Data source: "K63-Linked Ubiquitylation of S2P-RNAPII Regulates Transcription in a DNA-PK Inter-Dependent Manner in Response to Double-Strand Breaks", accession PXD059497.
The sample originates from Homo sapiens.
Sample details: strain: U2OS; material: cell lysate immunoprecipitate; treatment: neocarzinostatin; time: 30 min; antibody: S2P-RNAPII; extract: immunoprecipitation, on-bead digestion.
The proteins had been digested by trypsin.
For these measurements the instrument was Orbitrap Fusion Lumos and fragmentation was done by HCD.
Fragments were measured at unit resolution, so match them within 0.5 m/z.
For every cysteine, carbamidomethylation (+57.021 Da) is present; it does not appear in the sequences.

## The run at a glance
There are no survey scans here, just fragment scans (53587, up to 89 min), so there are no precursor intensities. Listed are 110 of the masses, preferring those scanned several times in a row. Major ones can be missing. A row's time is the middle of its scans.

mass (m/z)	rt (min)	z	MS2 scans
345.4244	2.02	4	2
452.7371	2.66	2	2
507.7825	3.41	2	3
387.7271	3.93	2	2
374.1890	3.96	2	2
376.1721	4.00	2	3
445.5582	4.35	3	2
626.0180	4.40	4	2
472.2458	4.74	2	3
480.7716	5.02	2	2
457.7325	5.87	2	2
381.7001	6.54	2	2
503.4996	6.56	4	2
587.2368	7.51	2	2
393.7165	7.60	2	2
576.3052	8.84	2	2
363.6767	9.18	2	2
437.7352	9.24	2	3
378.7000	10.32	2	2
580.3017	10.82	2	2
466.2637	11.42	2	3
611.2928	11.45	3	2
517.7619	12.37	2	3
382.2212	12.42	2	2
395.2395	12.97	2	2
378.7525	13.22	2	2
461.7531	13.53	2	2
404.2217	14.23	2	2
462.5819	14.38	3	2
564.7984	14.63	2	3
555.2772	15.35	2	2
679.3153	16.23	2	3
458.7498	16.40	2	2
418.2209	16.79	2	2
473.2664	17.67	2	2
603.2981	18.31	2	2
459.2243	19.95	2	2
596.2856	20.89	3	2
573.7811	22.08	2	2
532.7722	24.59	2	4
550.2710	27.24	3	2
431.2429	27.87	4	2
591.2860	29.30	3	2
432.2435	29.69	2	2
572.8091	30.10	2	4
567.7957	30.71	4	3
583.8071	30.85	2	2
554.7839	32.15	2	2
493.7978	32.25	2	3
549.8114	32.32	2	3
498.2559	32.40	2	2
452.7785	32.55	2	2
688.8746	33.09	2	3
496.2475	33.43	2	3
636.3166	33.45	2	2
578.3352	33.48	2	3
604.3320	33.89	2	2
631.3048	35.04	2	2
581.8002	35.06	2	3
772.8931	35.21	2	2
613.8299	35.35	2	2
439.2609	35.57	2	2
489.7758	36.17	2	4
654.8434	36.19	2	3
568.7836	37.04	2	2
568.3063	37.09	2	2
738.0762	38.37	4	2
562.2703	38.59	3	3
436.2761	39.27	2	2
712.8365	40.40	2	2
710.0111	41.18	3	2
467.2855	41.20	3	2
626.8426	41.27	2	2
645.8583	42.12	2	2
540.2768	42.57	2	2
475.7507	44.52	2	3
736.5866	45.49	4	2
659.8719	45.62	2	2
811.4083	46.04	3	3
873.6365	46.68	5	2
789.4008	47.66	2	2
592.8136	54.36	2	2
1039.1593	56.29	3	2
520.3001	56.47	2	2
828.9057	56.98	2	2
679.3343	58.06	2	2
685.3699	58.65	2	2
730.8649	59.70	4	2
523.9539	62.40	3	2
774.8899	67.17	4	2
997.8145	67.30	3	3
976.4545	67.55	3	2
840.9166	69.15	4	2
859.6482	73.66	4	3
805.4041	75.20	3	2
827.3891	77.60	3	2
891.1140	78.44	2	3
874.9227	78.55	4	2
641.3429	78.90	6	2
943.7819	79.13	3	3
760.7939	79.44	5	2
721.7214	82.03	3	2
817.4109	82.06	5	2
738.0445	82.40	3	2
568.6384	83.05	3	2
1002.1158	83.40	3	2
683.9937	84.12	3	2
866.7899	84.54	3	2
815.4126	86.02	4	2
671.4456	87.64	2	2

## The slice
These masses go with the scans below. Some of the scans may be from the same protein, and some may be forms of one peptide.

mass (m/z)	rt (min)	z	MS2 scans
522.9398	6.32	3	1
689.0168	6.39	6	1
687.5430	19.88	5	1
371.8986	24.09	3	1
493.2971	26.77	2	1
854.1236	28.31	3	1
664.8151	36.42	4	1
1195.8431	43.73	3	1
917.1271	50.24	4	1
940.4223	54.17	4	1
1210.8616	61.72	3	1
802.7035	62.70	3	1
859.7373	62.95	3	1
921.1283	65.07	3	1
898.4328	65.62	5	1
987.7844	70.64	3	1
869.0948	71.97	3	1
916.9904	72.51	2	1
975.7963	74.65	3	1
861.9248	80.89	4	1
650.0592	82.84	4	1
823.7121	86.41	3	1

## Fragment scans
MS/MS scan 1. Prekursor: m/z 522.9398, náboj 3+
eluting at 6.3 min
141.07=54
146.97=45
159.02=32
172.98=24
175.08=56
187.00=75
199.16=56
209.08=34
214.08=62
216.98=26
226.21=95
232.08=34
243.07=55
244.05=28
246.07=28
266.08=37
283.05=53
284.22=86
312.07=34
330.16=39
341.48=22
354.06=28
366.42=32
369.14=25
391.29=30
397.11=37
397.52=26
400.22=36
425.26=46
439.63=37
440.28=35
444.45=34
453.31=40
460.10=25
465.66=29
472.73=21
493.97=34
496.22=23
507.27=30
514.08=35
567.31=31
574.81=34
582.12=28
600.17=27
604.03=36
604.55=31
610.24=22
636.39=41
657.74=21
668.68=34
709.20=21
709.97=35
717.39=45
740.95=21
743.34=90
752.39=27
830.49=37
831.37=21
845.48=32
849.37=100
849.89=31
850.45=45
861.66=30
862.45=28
What it could be:
1. ESMAGNKPANAVLHK (prob. 99%)
Ion assignments:
  146.97 y1 +K
  397.11 y3 +LH
  496.22 y4 +V
  567.31 y5 +A
  752.39 y7 +AN
  849.37 y8 +P
  425.26 y8++
  574.81 y11++ +GNK
  610.24 y12++ +A
  216.98 b2 +ES
  266.08 y2-H2O
  284.22 y2 or y5++

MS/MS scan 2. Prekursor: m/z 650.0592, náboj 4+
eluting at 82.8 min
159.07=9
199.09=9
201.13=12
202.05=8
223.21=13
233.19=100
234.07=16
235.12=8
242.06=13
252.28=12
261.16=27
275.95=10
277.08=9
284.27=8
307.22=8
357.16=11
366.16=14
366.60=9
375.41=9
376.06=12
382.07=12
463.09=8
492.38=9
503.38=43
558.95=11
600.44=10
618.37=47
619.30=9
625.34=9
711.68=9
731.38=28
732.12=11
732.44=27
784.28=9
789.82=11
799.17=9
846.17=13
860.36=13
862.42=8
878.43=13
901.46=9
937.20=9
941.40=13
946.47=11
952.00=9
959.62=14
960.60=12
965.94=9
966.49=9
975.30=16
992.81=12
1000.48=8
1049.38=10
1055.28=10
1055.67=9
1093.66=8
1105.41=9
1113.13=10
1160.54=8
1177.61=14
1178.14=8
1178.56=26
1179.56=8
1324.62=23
What it could be:
1. FLLDCGWDEHFSMDIIDSLRK (prob. 99%)
Ion assignments:
  503.38 y4
  252.28 y4++
  618.37 y5 +D
  959.62 y8 +DII
  1177.61 y10 +SM
  1324.62 y11 +F
  946.47 y15++
  975.30 y16++ +G
  1055.28 y17++ +C
  261.16 b2 +FL
  233.19 a2
  731.38 y6 or y12++
  159.07 immonium W
  619.30 y5 isotope

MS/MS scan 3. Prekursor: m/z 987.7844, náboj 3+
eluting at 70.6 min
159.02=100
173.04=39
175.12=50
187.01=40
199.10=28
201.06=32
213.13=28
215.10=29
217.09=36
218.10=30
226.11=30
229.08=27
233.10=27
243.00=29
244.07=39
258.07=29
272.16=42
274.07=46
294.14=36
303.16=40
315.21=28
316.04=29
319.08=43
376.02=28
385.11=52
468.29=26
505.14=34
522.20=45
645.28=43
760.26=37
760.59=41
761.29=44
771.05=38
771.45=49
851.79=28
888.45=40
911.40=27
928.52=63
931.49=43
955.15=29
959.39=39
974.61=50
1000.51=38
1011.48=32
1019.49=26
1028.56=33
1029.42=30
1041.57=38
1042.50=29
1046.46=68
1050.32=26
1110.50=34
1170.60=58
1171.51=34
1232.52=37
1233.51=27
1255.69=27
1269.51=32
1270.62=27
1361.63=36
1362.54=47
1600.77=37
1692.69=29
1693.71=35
What it could be:
1. RDLPYDQASWESEDVEIQDYDLFK (prob. 99%)
Ion assignments:
  294.14 y2 +FK
  522.20 y4 +DL
  928.52 y7 +QDY
  1041.57 y8 +I
  1170.60 y9 +E
  1269.51 y10 +V
  1600.77 y13 +SED
  272.16 b2 +RD
  385.11 b3 +L
  645.28 b5 +PY
  760.26 b6 +D
  888.45 b7 +Q
  959.39 b8 +A
  1046.46 b9 +S
  1232.52 b10 +W
  1361.63 b11 +E
  1692.69 b14 +SED
  911.40 y7-NH3
  244.07 a2
  159.02 immonium W
  1042.50 y8 isotope
  1171.51 y9 isotope
  1233.51 b10 isotope
  1270.62 y10 isotope
  1693.71 b14 isotope

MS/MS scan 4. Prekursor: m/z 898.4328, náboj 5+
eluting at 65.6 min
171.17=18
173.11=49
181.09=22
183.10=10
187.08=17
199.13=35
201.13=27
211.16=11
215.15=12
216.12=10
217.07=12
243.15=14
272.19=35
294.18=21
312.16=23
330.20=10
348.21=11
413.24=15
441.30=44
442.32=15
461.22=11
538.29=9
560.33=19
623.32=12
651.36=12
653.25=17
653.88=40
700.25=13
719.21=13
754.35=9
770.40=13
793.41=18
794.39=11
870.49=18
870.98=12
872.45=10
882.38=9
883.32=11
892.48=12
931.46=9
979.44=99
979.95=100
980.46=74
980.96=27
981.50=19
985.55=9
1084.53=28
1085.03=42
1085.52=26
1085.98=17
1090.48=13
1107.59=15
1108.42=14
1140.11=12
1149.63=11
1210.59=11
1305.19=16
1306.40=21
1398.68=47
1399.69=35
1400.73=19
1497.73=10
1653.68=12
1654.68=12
What it could be:
1. SLFGDDEKETGEESEIIPTLEPLPPHEVPGHQ(deam)SVFMNEPR (prob. 45%)
2. SLFGDDEKETGEESEIIPTLEPLPPHEVPGHQSVFMN(deam)EPR (prob. 15%)
3. SLFGDDEKETGEESEIIPTLEPLPPHEVPGHQSVFMNEPR as its M+1 isotope (prob. 10%)
Ion assignments (top candidate):
  272.19 y2 +PR
  793.41 y6
  892.48 y7 +V
  979.44 y8 +S
  623.32 y10++ +HQ(deam)
  1399.69 y12 +PG
  700.25 y12++
  979.95 y17++
  1085.03 y19++ +PL
  1149.63 y20++ +E
  870.49 y23+++ +PTL
  201.13 b2 +SL
  348.21 b3 +F
  1653.68 b15
  1090.48 y9-H2O
  183.10 b2-H2O
  330.20 b3-H2O
  173.11 a2
  931.46 y16++ or b17-H2O++
  1305.19 y23++ or b24-H2O++
  794.39 y6 isotope
  1400.73 y12 isotope
  1654.68 b15 isotope

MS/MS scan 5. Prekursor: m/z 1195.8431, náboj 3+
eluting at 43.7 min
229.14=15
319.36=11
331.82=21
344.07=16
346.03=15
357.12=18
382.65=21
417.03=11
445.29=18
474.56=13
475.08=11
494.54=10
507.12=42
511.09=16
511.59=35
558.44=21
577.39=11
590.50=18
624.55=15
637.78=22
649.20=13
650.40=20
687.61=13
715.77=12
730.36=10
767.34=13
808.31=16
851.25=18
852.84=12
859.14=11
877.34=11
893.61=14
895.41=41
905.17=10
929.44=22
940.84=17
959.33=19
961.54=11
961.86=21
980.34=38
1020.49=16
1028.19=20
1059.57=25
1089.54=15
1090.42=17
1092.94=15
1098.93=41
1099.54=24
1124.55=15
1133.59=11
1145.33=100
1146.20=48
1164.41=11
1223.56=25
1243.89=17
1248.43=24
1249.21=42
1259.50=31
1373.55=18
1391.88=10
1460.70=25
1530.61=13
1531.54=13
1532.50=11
What it could be:
1. KRSSSEDDDLDVESDFDDASINSYSVSDGSTSR (prob. 90%)
Ion assignments:
  507.12 y5
  808.31 y8 +VSD
  895.41 y9 +S
  1145.33 y11 +SY
  1259.50 y12 +N
  730.36 y14++ +SI
  1530.61 y15 +A
  1248.43 b11
  1028.19 b18++
  1164.41 b21++ +ASI
  961.86 b17-H2O++
  344.07 a3
  877.34 y9-H2O or a8
  1098.93 b20-NH3++ or b20-H2O++
  1146.20 y11 isotope

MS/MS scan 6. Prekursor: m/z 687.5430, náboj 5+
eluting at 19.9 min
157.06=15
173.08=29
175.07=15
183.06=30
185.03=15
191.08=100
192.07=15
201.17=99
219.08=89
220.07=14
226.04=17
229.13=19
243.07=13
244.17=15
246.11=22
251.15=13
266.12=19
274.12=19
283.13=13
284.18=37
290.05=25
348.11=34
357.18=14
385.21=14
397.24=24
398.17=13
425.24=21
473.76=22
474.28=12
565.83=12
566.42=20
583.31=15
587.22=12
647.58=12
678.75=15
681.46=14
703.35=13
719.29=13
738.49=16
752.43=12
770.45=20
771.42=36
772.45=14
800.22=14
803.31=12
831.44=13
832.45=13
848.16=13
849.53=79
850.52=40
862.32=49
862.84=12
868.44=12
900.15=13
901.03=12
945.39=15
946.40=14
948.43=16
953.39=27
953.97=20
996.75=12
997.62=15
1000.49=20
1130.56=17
What it could be:
1. FAEVECLAESHQHLSKESMAGNKPANAVLHK as its M+1 isotope (prob. 90%)
Ion assignments:
  284.18 y2 +HK
  397.24 y3 +L
  681.46 y6 +NAV
  752.43 y7 +A
  849.53 y8 +P
  848.16 y16++
  219.08 b2 +FA
  348.11 b3 +E
  266.12 y2-H2O
  201.17 b2-H2O
  191.08 a2
  425.24 y8++ or b7++
  831.44 y8-H2O or b7-H2O
  862.32 y24+++ or b23+++
  850.52 y8 isotope

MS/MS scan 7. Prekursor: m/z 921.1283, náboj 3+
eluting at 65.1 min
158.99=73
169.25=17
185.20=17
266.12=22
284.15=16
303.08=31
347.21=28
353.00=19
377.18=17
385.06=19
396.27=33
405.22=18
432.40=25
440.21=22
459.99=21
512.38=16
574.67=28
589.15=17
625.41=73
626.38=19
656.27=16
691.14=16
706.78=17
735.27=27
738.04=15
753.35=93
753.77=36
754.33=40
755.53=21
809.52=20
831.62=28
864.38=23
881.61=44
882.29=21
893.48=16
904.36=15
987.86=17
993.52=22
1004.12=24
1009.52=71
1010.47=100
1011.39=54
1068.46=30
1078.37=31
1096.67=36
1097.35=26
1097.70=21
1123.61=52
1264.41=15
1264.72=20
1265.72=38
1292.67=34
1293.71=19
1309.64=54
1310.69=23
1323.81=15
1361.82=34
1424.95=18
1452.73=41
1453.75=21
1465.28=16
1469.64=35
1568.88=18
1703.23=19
What it could be:
1. RLELLPSAESPVCWLEQPESHQR (prob. 99%)
Ion assignments:
  303.08 y2 +QR
  440.21 y3 +H
  656.27 y5 +ES
  753.35 y6 +P
  377.18 y6++
  881.61 y7 +Q
  1010.47 y8 +E
  1123.61 y9 +L
  1309.64 y10 +W
  1469.64 y11 +C
  1568.88 y12 +V
  831.62 y21+++
  512.38 b4
  625.41 b5 +L
  809.52 b7 +PS
  405.22 b7++
  1009.52 b9 +AE
  1096.67 b10 +S
  1292.67 b12 +PV
  1452.73 b13 +C
  864.38 y7-NH3
  993.52 y8-NH3
  735.27 y11++ or y6-H2O
  158.99 immonium W
  626.38 b5 isotope
  1011.39 y8 isotope
  1293.71 b12 isotope
  1310.69 y10 isotope
  1453.75 b13 isotope

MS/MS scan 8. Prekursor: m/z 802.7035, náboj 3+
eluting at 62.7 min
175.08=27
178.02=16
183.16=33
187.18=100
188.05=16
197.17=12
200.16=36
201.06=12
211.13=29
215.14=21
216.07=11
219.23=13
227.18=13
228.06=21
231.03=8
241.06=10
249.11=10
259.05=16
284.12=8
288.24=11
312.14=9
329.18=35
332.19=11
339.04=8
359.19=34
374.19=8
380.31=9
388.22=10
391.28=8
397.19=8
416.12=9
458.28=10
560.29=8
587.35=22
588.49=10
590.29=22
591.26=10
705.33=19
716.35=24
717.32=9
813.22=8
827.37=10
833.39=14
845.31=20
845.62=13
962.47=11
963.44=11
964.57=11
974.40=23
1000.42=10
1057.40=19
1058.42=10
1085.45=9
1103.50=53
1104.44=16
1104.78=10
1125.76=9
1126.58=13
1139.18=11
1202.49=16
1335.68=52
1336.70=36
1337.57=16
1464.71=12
What it could be:
1. QLGDSSGEGPEFVEEEEEVALR (prob. 99%)
Ion assignments:
  175.08 y1 +R
  288.24 y2 +L
  359.19 y3 +A
  458.28 y4 +V
  587.35 y5 +E
  716.35 y6 +E
  845.31 y7 +E
  974.40 y8 +E
  1103.50 y9 +E
  1202.49 y10 +V
  1057.40 b11
  827.37 y7-H2O
  1085.45 y9-H2O
  397.19 b4-NH3
  813.22 b9-H2O
  588.49 y5 isotope
  717.32 y6 isotope
  1058.42 b11 isotope
  1104.44 y9 isotope

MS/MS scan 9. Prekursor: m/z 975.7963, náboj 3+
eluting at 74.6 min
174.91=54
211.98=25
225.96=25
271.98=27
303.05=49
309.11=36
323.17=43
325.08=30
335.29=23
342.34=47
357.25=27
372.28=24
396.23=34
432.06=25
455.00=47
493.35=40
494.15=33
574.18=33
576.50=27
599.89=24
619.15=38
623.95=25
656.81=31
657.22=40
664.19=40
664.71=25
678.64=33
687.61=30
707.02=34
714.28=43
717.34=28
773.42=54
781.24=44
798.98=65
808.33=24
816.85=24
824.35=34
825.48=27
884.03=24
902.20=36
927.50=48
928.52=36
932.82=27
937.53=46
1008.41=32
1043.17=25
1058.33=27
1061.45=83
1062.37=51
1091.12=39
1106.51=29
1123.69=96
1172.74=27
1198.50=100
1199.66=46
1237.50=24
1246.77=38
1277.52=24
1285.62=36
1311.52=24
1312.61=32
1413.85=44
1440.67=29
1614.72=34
What it could be:
1. QRFMFNIADGGFTELHSLWQNEER (prob. 99%)
Ion assignments:
  174.91 y1 +R
  1061.45 y8
  1198.50 y9 +H
  599.89 y9++
  1311.52 y10 +L
  1440.67 y11 +E
  902.20 y15++
  432.06 b3 +QRF
  824.35 b6 +MFN
  937.53 b7 +I
  1008.41 b8 +A
  1123.69 b9 +D
  1237.50 b11 +GG
  1614.72 b14 +FTE
  808.33 b14++
  932.82 b16++ +LH
  1106.51 b9-NH3
  798.98 b14-H2O++
  1062.37 y8 isotope
  1199.66 y9 isotope

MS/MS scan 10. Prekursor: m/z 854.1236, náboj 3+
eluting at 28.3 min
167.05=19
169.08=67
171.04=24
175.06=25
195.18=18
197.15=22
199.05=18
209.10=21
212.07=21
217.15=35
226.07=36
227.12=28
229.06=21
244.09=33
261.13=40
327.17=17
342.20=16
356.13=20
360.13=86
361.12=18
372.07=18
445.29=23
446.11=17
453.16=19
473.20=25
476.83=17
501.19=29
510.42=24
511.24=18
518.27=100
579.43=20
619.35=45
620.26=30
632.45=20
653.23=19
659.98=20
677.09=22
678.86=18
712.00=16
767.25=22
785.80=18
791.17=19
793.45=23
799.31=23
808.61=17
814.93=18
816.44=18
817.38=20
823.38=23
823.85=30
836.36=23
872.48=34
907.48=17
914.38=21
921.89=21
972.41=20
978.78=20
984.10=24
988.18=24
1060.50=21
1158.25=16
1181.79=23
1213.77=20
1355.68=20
What it could be:
1. LMDLLPKRELHGQNPVVTPCNK as its M+1 isotope (prob. 90%)
Ion assignments:
  261.13 y2 +NK
  518.27 y4 +PC
  619.35 y5 +T
  817.38 y7 +VV
  914.38 y8 +P
  1158.25 y20++
  360.13 b3 +LMD
  473.20 b4 +L
  823.38 b14++
  244.09 y2-NH3
  501.19 y4-NH3
  793.45 b7-H2O
  217.15 a2
  342.20 b3-H2O or b6++
  361.12 b3 isotope

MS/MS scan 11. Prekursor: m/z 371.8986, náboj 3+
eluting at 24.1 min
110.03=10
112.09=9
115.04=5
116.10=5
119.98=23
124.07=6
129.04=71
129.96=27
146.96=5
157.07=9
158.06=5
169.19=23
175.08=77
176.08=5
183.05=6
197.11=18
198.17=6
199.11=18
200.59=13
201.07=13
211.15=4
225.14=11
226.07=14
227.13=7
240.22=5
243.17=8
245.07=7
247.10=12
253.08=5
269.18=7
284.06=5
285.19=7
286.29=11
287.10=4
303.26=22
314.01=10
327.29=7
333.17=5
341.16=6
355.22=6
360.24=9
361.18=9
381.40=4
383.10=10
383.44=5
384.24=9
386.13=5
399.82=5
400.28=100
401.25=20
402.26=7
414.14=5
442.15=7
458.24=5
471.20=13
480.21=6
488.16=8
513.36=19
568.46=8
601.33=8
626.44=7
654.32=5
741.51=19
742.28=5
What it could be:
1. KLMDLLPKR (prob. 99%)
Ion assignments:
  175.08 y1 +R
  303.26 y2 +K
  400.28 y3 +P
  513.36 y4 +L
  626.44 y5 +L
  741.51 y6 +D
  488.16 b4
  601.33 b5 +L
  157.07 y1-H2O
  285.19 y2-H2O
  225.14 b2-NH3
  355.22 b3-H2O
  314.01 y5++ or b8+++
  401.25 y3 isotope

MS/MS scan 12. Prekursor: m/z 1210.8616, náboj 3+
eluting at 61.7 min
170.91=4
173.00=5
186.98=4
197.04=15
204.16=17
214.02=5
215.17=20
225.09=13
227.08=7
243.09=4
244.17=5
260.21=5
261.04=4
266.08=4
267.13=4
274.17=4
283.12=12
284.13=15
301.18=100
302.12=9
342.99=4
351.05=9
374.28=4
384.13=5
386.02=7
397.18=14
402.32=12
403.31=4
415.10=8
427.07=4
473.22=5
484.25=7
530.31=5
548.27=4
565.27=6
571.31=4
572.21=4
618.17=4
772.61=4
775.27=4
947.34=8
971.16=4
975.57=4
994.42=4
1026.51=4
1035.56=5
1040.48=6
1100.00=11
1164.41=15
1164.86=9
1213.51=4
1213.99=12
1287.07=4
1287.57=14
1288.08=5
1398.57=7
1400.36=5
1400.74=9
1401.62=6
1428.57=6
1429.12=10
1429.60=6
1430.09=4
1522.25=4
What it could be:
1. Q(deam)LGDSSGEGPEFVEEEEEVALRSDSEGSDYTPGK (prob. 30%)
Ion assignments:
  204.16 y2 +GK
  301.18 y3 +P
  402.32 y4 +T
  565.27 y5 +Y
  1040.48 y10
  1398.57 y13 +RSD
  1164.41 y21++
  1213.99 y22++ +V
  1400.36 y25++ +PEF
  1429.12 y26++ +G
  243.09 b2 +Q(deam)L
  415.10 b4 +GD
  775.27 b8
  975.57 b18++
  284.13 y3-NH3
  548.27 y5-NH3
  225.09 b2-H2O
  397.18 b4-H2O
  484.25 b5-H2O
  571.31 b6-H2O
  572.21 b6-NH3
  215.17 a2
  403.31 y4 isotope

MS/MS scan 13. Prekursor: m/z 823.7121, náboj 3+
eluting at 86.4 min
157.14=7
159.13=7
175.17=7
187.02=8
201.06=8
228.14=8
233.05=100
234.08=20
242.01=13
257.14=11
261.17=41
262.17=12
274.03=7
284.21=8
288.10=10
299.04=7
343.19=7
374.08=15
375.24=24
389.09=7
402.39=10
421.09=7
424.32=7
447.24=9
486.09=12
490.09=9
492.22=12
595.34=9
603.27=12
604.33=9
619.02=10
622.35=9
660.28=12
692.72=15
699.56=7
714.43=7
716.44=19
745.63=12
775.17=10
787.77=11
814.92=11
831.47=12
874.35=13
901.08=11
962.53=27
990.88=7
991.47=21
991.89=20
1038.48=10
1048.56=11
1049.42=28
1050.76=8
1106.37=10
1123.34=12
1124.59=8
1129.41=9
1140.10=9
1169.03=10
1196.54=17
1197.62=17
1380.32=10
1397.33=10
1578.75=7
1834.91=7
Relative to scan 2, the neutral mass is about 128.09 Da lighter. Shared peaks include scan 2's b2. Shifted by that mass, divided by the ion's charge: scan 2's y4 to 375.24 (y3 here), y8 to 831.47 (y7 here), y10 to 1049.42 (y9 here), y11 to 1196.54 (y10 here), y17++ to 990.88 (y16++ here).
What it could be:
1. FLLDCGWDEHFSMDIIDSLR (prob. 99%)
Ion assignments:
  175.17 y1 +R
  288.10 y2 +L
  375.24 y3 +S
  603.27 y5 +ID
  716.44 y6 +I
  831.47 y7 +D
  962.53 y8 +M
  1049.42 y9 +S
  1196.54 y10 +F
  990.88 y16++
  1048.56 y17++ +D
  261.17 b2 +FL
  157.14 y1-H2O
  874.35 b7-H2O
  233.05 a2
  159.13 immonium W

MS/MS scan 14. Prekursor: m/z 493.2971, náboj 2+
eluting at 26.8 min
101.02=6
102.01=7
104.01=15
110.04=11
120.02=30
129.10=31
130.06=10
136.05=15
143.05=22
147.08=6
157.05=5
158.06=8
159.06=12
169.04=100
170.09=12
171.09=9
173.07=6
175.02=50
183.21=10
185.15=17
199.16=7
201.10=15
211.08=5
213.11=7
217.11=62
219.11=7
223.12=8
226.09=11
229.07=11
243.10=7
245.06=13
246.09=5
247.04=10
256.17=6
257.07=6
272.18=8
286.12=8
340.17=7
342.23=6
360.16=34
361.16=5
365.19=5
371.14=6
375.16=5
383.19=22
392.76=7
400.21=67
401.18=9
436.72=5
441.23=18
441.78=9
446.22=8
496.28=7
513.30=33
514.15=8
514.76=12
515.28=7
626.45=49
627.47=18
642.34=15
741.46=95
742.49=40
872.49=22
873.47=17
Compared with scan 11, the neutral mass is about 128.09 Da lighter. Recurring here: that scan's y1, y3, y4, y5 and y6. Moved by the same mass: scan 11's b4 to 360.16 (b3 here).
What it could be:
1. LMDLLPKR (prob. 99%)
Ion assignments:
  175.02 y1 +R
  400.21 y3 +PK
  513.30 y4 +L
  257.07 y4++
  626.45 y5 +L
  741.46 y6 +D
  371.14 y6++
  872.49 y7 +M
  436.72 y7++
  245.06 b2 +LM
  360.16 b3 +D
  157.05 y1-H2O
  158.06 y1-NH3
  286.12 y2-NH3
  383.19 y3-NH3
  496.28 y4-NH3
  342.23 b3-H2O
  217.11 a2
  104.01 immonium M
  361.16 b3 isotope
  401.18 y3 isotope
  514.15 y4 isotope
  627.47 y5 isotope
  742.49 y6 isotope

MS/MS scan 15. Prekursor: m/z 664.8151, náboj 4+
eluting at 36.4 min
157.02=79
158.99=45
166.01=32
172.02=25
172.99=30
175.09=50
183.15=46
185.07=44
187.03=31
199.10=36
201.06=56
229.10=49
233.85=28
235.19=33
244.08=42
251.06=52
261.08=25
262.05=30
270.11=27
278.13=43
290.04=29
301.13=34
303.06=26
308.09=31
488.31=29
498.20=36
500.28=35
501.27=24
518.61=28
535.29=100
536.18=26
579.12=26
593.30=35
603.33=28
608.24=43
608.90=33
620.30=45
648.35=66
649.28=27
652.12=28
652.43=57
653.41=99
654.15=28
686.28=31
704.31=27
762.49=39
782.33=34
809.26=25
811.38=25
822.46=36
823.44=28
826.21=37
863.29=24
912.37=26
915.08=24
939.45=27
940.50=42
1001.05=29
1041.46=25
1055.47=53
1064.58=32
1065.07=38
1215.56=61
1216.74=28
What it could be:
1. LHGLNINYNCEICGNYTYRGPK (prob. 99%)
Ion assignments:
  244.08 y2 +PK
  301.13 y3 +G
  229.10 y4++ +R
  620.30 y5 +Y
  1055.47 y9
  1215.56 y10 +C
  608.24 y10++
  809.26 y13++ +CEI
  251.06 b2 +LH
  308.09 b3 +G
  535.29 b5 +LN
  648.35 b6 +I
  762.49 b7 +N
  603.33 y5-NH3
  704.31 y6-NH3
  290.04 b3-H2O
  536.18 b5 isotope
  649.28 b6 isotope
  1216.74 y10 isotope

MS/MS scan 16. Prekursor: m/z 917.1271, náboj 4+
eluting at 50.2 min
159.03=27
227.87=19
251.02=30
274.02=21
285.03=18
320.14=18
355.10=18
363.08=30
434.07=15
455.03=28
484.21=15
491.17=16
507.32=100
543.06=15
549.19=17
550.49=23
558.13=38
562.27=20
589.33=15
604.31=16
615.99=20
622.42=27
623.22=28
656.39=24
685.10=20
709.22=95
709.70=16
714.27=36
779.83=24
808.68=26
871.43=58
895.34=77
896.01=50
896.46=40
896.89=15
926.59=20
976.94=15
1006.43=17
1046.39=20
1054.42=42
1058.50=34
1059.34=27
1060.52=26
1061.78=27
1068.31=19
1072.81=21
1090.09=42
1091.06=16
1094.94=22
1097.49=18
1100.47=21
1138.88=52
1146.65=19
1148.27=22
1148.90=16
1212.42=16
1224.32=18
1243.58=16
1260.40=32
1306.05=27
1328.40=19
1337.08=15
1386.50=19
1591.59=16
What it could be:
1. KRSS(ph)SEDDDLDVESDFDDASINSYSVSDGSTSR (prob. 30%)
2. KRSSS(ph)EDDDLDVESDFDDASINSYSVSDGSTSR (prob. 30%)
3. KRS(ph)SSEDDDLDVESDFDDASINSYSVSDGSTSR (prob. 25%)
Ion assignments (top candidate):
  363.08 y3 +TSR
  507.32 y5 +GS
  622.42 y6 +D
  709.22 y7 +S
  895.34 y9 +SV
  1058.50 y10 +Y
  285.03 b2 +KR
  1100.47 b9
  1328.40 b11 +LD
  714.27 b12++ +V
  1068.31 b18++
  1386.50 b24++
  604.31 y6-H2O
  558.13 b10-H3PO4++
  615.99 b11-H3PO4++
  1094.94 b19-H2O++
  1212.42 b22-H3PO4++
  1337.08 b24-H3PO4++
  355.10 y7++ or b3-NH3
  1059.34 y10 isotope

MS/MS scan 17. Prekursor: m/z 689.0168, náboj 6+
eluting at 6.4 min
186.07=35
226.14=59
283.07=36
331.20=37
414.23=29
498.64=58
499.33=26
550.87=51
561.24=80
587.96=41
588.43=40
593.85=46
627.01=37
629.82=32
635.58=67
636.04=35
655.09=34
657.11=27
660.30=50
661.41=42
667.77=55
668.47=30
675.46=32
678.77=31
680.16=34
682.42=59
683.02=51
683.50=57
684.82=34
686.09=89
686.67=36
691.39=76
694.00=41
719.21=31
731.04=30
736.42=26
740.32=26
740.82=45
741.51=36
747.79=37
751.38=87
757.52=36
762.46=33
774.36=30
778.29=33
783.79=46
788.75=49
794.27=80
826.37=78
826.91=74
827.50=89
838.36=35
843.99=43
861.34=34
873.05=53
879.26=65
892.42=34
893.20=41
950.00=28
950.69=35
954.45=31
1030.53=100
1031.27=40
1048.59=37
What it could be: unknown

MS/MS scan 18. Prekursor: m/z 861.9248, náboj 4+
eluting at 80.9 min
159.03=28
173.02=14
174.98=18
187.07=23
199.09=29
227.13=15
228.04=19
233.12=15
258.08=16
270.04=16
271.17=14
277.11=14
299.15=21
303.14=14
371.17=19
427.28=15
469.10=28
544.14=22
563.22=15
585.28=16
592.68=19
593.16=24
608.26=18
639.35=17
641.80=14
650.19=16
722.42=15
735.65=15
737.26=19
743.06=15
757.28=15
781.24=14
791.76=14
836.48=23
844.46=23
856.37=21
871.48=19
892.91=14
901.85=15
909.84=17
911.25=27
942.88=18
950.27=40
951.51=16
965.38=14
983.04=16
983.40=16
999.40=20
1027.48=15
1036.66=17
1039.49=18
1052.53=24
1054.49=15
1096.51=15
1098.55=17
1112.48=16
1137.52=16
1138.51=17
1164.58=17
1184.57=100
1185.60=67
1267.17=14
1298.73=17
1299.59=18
What it could be:
1. AGGLGINLATADTVIIYDSDWNPHNDIQAFSR (prob. 99%)
Ion assignments:
  174.98 y1 +R
  608.26 y5
  836.48 y7 +DI
  950.27 y8 +N
  1184.57 y10 +PH
  1298.73 y11 +N
  743.06 y12++ +W
  983.40 y16++
  1039.49 y17++ +I
  1096.51 y18++ +I
  299.15 b4
  469.10 b6 +GI
  1054.49 b12
  1137.52 b13-H2O
  1138.51 b13-NH3
  159.03 immonium W
  1185.60 y10 isotope

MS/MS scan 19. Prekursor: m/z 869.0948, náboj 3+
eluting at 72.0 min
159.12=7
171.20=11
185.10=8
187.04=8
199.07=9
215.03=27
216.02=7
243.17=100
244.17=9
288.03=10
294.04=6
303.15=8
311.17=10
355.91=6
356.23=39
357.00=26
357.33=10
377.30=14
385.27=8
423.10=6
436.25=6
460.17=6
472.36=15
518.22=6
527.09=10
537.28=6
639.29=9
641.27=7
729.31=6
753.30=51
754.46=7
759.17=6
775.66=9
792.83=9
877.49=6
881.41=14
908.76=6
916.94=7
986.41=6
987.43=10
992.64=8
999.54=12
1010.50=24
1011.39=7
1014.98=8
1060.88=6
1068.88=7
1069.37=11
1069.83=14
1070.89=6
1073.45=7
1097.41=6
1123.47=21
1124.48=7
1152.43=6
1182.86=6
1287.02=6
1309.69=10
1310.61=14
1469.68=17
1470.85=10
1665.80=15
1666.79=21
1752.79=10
Compared with scan 7, this peptide measures about 156.10 Da lighter. The peaks in common include that scan's y2, y6, y6++, y7, y8, y9, y10 and y11. Shifted by that mass: scan 7's b4 to 356.23 (b3 here).
What it could be:
1. LELLPSAESPVCWLEQPESHQR (prob. 99%)
Ion assignments:
  303.15 y2 +QR
  753.30 y6
  377.30 y6++
  881.41 y7 +Q
  1010.50 y8 +E
  1123.47 y9 +L
  1309.69 y10 +W
  1469.68 y11 +C
  1665.80 y13 +PV
  1752.79 y14 +S
  1069.37 y18++
  243.17 b2 +LE
  356.23 b3 +L
  639.29 y5-NH3
  159.12 immonium W
  754.46 y6 isotope
  1011.39 y8 isotope
  1124.48 y9 isotope
  1470.85 y11 isotope

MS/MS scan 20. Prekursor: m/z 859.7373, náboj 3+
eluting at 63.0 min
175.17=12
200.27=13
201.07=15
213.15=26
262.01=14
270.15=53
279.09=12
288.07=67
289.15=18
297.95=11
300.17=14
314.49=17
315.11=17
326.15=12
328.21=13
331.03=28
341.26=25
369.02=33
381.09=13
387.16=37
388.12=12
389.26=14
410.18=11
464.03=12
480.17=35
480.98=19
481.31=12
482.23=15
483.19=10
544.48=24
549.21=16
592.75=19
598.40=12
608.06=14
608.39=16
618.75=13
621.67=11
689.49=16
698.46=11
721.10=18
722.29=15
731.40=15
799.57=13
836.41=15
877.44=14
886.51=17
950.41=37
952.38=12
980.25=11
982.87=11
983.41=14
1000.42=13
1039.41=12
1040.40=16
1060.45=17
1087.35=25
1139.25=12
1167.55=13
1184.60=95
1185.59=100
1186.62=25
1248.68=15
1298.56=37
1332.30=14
Against scan 18, the neutral mass is about 867.48 Da lighter. Shared peaks include that scan's y1, y5, y7, y8, y10, y11, y16++ and y17++.
What it could be:
1. ADTVIIYDSDWNPHNDIQAFSR (prob. 99%)
Ion assignments:
  175.17 y1 +R
  262.01 y2 +S
  480.17 y4 +AF
  608.39 y5 +Q
  836.41 y7 +DI
  950.41 y8 +N
  1184.60 y10 +PH
  592.75 y10++
  1298.56 y11 +N
  983.41 y16++
  1039.41 y17++ +I
  288.07 b3 +ADT
  387.16 b4 +V
  1167.55 y10-NH3
  270.15 b3-H2O
  369.02 b4-H2O
  1040.40 b18-H2O++
  388.12 b4 isotope

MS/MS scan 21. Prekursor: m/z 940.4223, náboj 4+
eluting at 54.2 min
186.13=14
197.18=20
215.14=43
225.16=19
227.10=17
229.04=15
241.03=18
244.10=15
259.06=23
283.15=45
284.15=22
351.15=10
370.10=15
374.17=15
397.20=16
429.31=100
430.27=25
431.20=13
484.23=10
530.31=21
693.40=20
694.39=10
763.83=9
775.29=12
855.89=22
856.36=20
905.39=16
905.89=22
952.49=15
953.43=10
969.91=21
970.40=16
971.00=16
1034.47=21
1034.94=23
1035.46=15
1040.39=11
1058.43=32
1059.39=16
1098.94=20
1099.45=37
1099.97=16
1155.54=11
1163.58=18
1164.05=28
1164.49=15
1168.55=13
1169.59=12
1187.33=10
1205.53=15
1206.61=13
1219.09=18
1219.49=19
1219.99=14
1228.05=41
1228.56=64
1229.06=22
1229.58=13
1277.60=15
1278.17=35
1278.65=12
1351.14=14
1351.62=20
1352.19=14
What it could be:
1. Q(deam)LGDSSGEGPEFVEEEEEVALRSDSEGSDYTPGKK (prob. 75%)
Ion assignments:
  429.31 y4
  530.31 y5 +T
  693.40 y6 +Y
  952.49 y9 +GSD
  1168.55 y11 +SE
  763.83 y14++ +RSD
  855.89 y16++ +AL
  905.89 y17++ +V
  969.91 y18++ +E
  1034.94 y19++ +E
  1099.45 y20++ +E
  1163.58 y21++ +E
  1228.56 y22++ +E
  1277.60 y23++ +V
  1351.62 y24++ +F
  775.29 b8
  1058.43 b11 +GPE
  1205.53 b12 +F
  225.16 b2-H2O
  283.15 b3-NH3
  397.20 b4-H2O
  484.23 b5-H2O
  1040.39 b11-H2O
  215.14 a2
  430.27 y4 isotope
  694.39 y6 isotope
  953.43 y9 isotope
  1059.39 b11 isotope
  1169.59 y11 isotope
  1206.61 b12 isotope

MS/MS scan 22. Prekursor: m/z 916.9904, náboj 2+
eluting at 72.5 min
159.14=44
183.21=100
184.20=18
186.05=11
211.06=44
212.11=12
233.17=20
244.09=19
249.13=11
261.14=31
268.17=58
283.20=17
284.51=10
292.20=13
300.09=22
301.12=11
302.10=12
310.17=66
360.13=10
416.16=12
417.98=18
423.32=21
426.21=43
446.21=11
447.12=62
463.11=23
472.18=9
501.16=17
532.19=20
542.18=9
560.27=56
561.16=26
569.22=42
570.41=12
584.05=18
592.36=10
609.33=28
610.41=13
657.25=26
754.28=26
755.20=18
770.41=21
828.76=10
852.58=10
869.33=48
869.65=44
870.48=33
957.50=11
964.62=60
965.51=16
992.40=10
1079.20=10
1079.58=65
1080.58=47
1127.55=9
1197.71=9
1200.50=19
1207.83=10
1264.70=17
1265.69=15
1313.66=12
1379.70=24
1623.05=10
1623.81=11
What it could be:
1. PLGWDGKPIPYWLYK (prob. 99%)
Ion assignments:
  310.17 y2 +YK
  423.32 y3 +L
  609.33 y4 +W
  869.33 y6 +PY
  1079.58 y8 +PI
  1207.83 y9 +K
  1264.70 y10 +G
  1379.70 y11 +D
  1623.05 y13 +GW
  211.06 b2 +PL
  268.17 b3 +G
  569.22 b5 +WD
  754.28 b7 +GK
  964.62 b9 +PI
  292.20 y2-H2O
  592.36 y4-NH3
  183.21 a2
  426.21 b8++ or a4
  159.14 immonium W
  570.41 b5 isotope
  610.41 y4 isotope
  965.51 b9 isotope
  1080.58 y8 isotope
  1265.69 y10 isotope

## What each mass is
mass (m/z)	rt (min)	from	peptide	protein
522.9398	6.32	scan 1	ESMAGNKPANAVLHK	CHD4
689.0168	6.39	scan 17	unknown	-
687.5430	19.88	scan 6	FAEVECLAESHQHLSKESMAGNKPANAVLHK as its M+1 isotope	CHD4
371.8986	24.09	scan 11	KLMDLLPKR	CPSF6
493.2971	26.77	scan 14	LMDLLPKR	CPSF6
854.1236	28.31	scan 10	LMDLLPKRELHGQNPVVTPCNK as its M+1 isotope	CPSF6
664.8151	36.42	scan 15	LHGLNINYNCEICGNYTYRGPK	SF3A3
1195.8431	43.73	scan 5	KRSSSEDDDLDVESDFDDASINSYSVSDGSTSR	CHD4
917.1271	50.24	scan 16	KRSS(ph)SEDDDLDVESDFDDASINSYSVSDGSTSR (site uncertain)	CHD4
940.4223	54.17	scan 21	Q(deam)LGDSSGEGPEFVEEEEEVALRSDSEGSDYTPGKK (uncertain)	CHD4, if the peptide is right
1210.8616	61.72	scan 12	Q(deam)LGDSSGEGPEFVEEEEEVALRSDSEGSDYTPGK (only a guess)	CHD4, if the peptide is right
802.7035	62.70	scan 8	QLGDSSGEGPEFVEEEEEVALR	CHD4
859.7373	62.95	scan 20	ADTVIIYDSDWNPHNDIQAFSR	CHD4 (or a close relative)
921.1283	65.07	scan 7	RLELLPSAESPVCWLEQPESHQR	MED26
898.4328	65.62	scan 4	SLFGDDEKETGEESEIIPTLEPLPPHEVPGHQ(deam)SVFMNEPR (only a guess)	CPSF2, if the peptide is right
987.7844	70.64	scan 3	RDLPYDQASWESEDVEIQDYDLFK	CHD4
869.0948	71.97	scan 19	LELLPSAESPVCWLEQPESHQR	MED26
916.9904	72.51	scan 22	PLGWDGKPIPYWLYK	SF3A3
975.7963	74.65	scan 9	QRFMFNIADGGFTELHSLWQNEER	CHD4
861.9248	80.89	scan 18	AGGLGINLATADTVIIYDSDWNPHNDIQAFSR	CHD4 (or a close relative)
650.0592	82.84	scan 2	FLLDCGWDEHFSMDIIDSLRK	CPSF2
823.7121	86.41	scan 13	FLLDCGWDEHFSMDIIDSLR	CPSF2

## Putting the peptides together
- Scans 1, 3, 5, 6, 8, 9, 16, 18 and 20: 8 peptides of Chromodomain-helicase-DNA-binding protein 4 (CHD4, Q14839). These scans cover residues 81-102, 306-338, 645-668, 1128-1159, 1694-1717 and 1822-1852 of its 1912 residues. 2 of the peptides could also come from a close relative. Scans 12 and 21 may belong here too.
- Scans 2 and 13: 2 peptides of Cleavage and polyadenylation specificity factor subunit 2 (CPSF2, Q9P2I0). These scans cover residues 30-50 of its 782 residues. Scan 4 may belong here too.
- Scans 7 and 19: 2 peptides of Mediator of RNA polymerase II transcription subunit 26 (MED26, O95402). These scans cover residues 328-350 of its 600 residues.
- Scans 10, 11 and 14: 3 peptides of Cleavage and polyadenylation specificity factor subunit 6 (CPSF6, Q16630). These scans cover residues 139-161 of its 551 residues.
- Scans 15 and 22: 2 peptides of Splicing factor 3A subunit 3 (SF3A3, Q12874). These scans cover residues 384-420 of its 501 residues.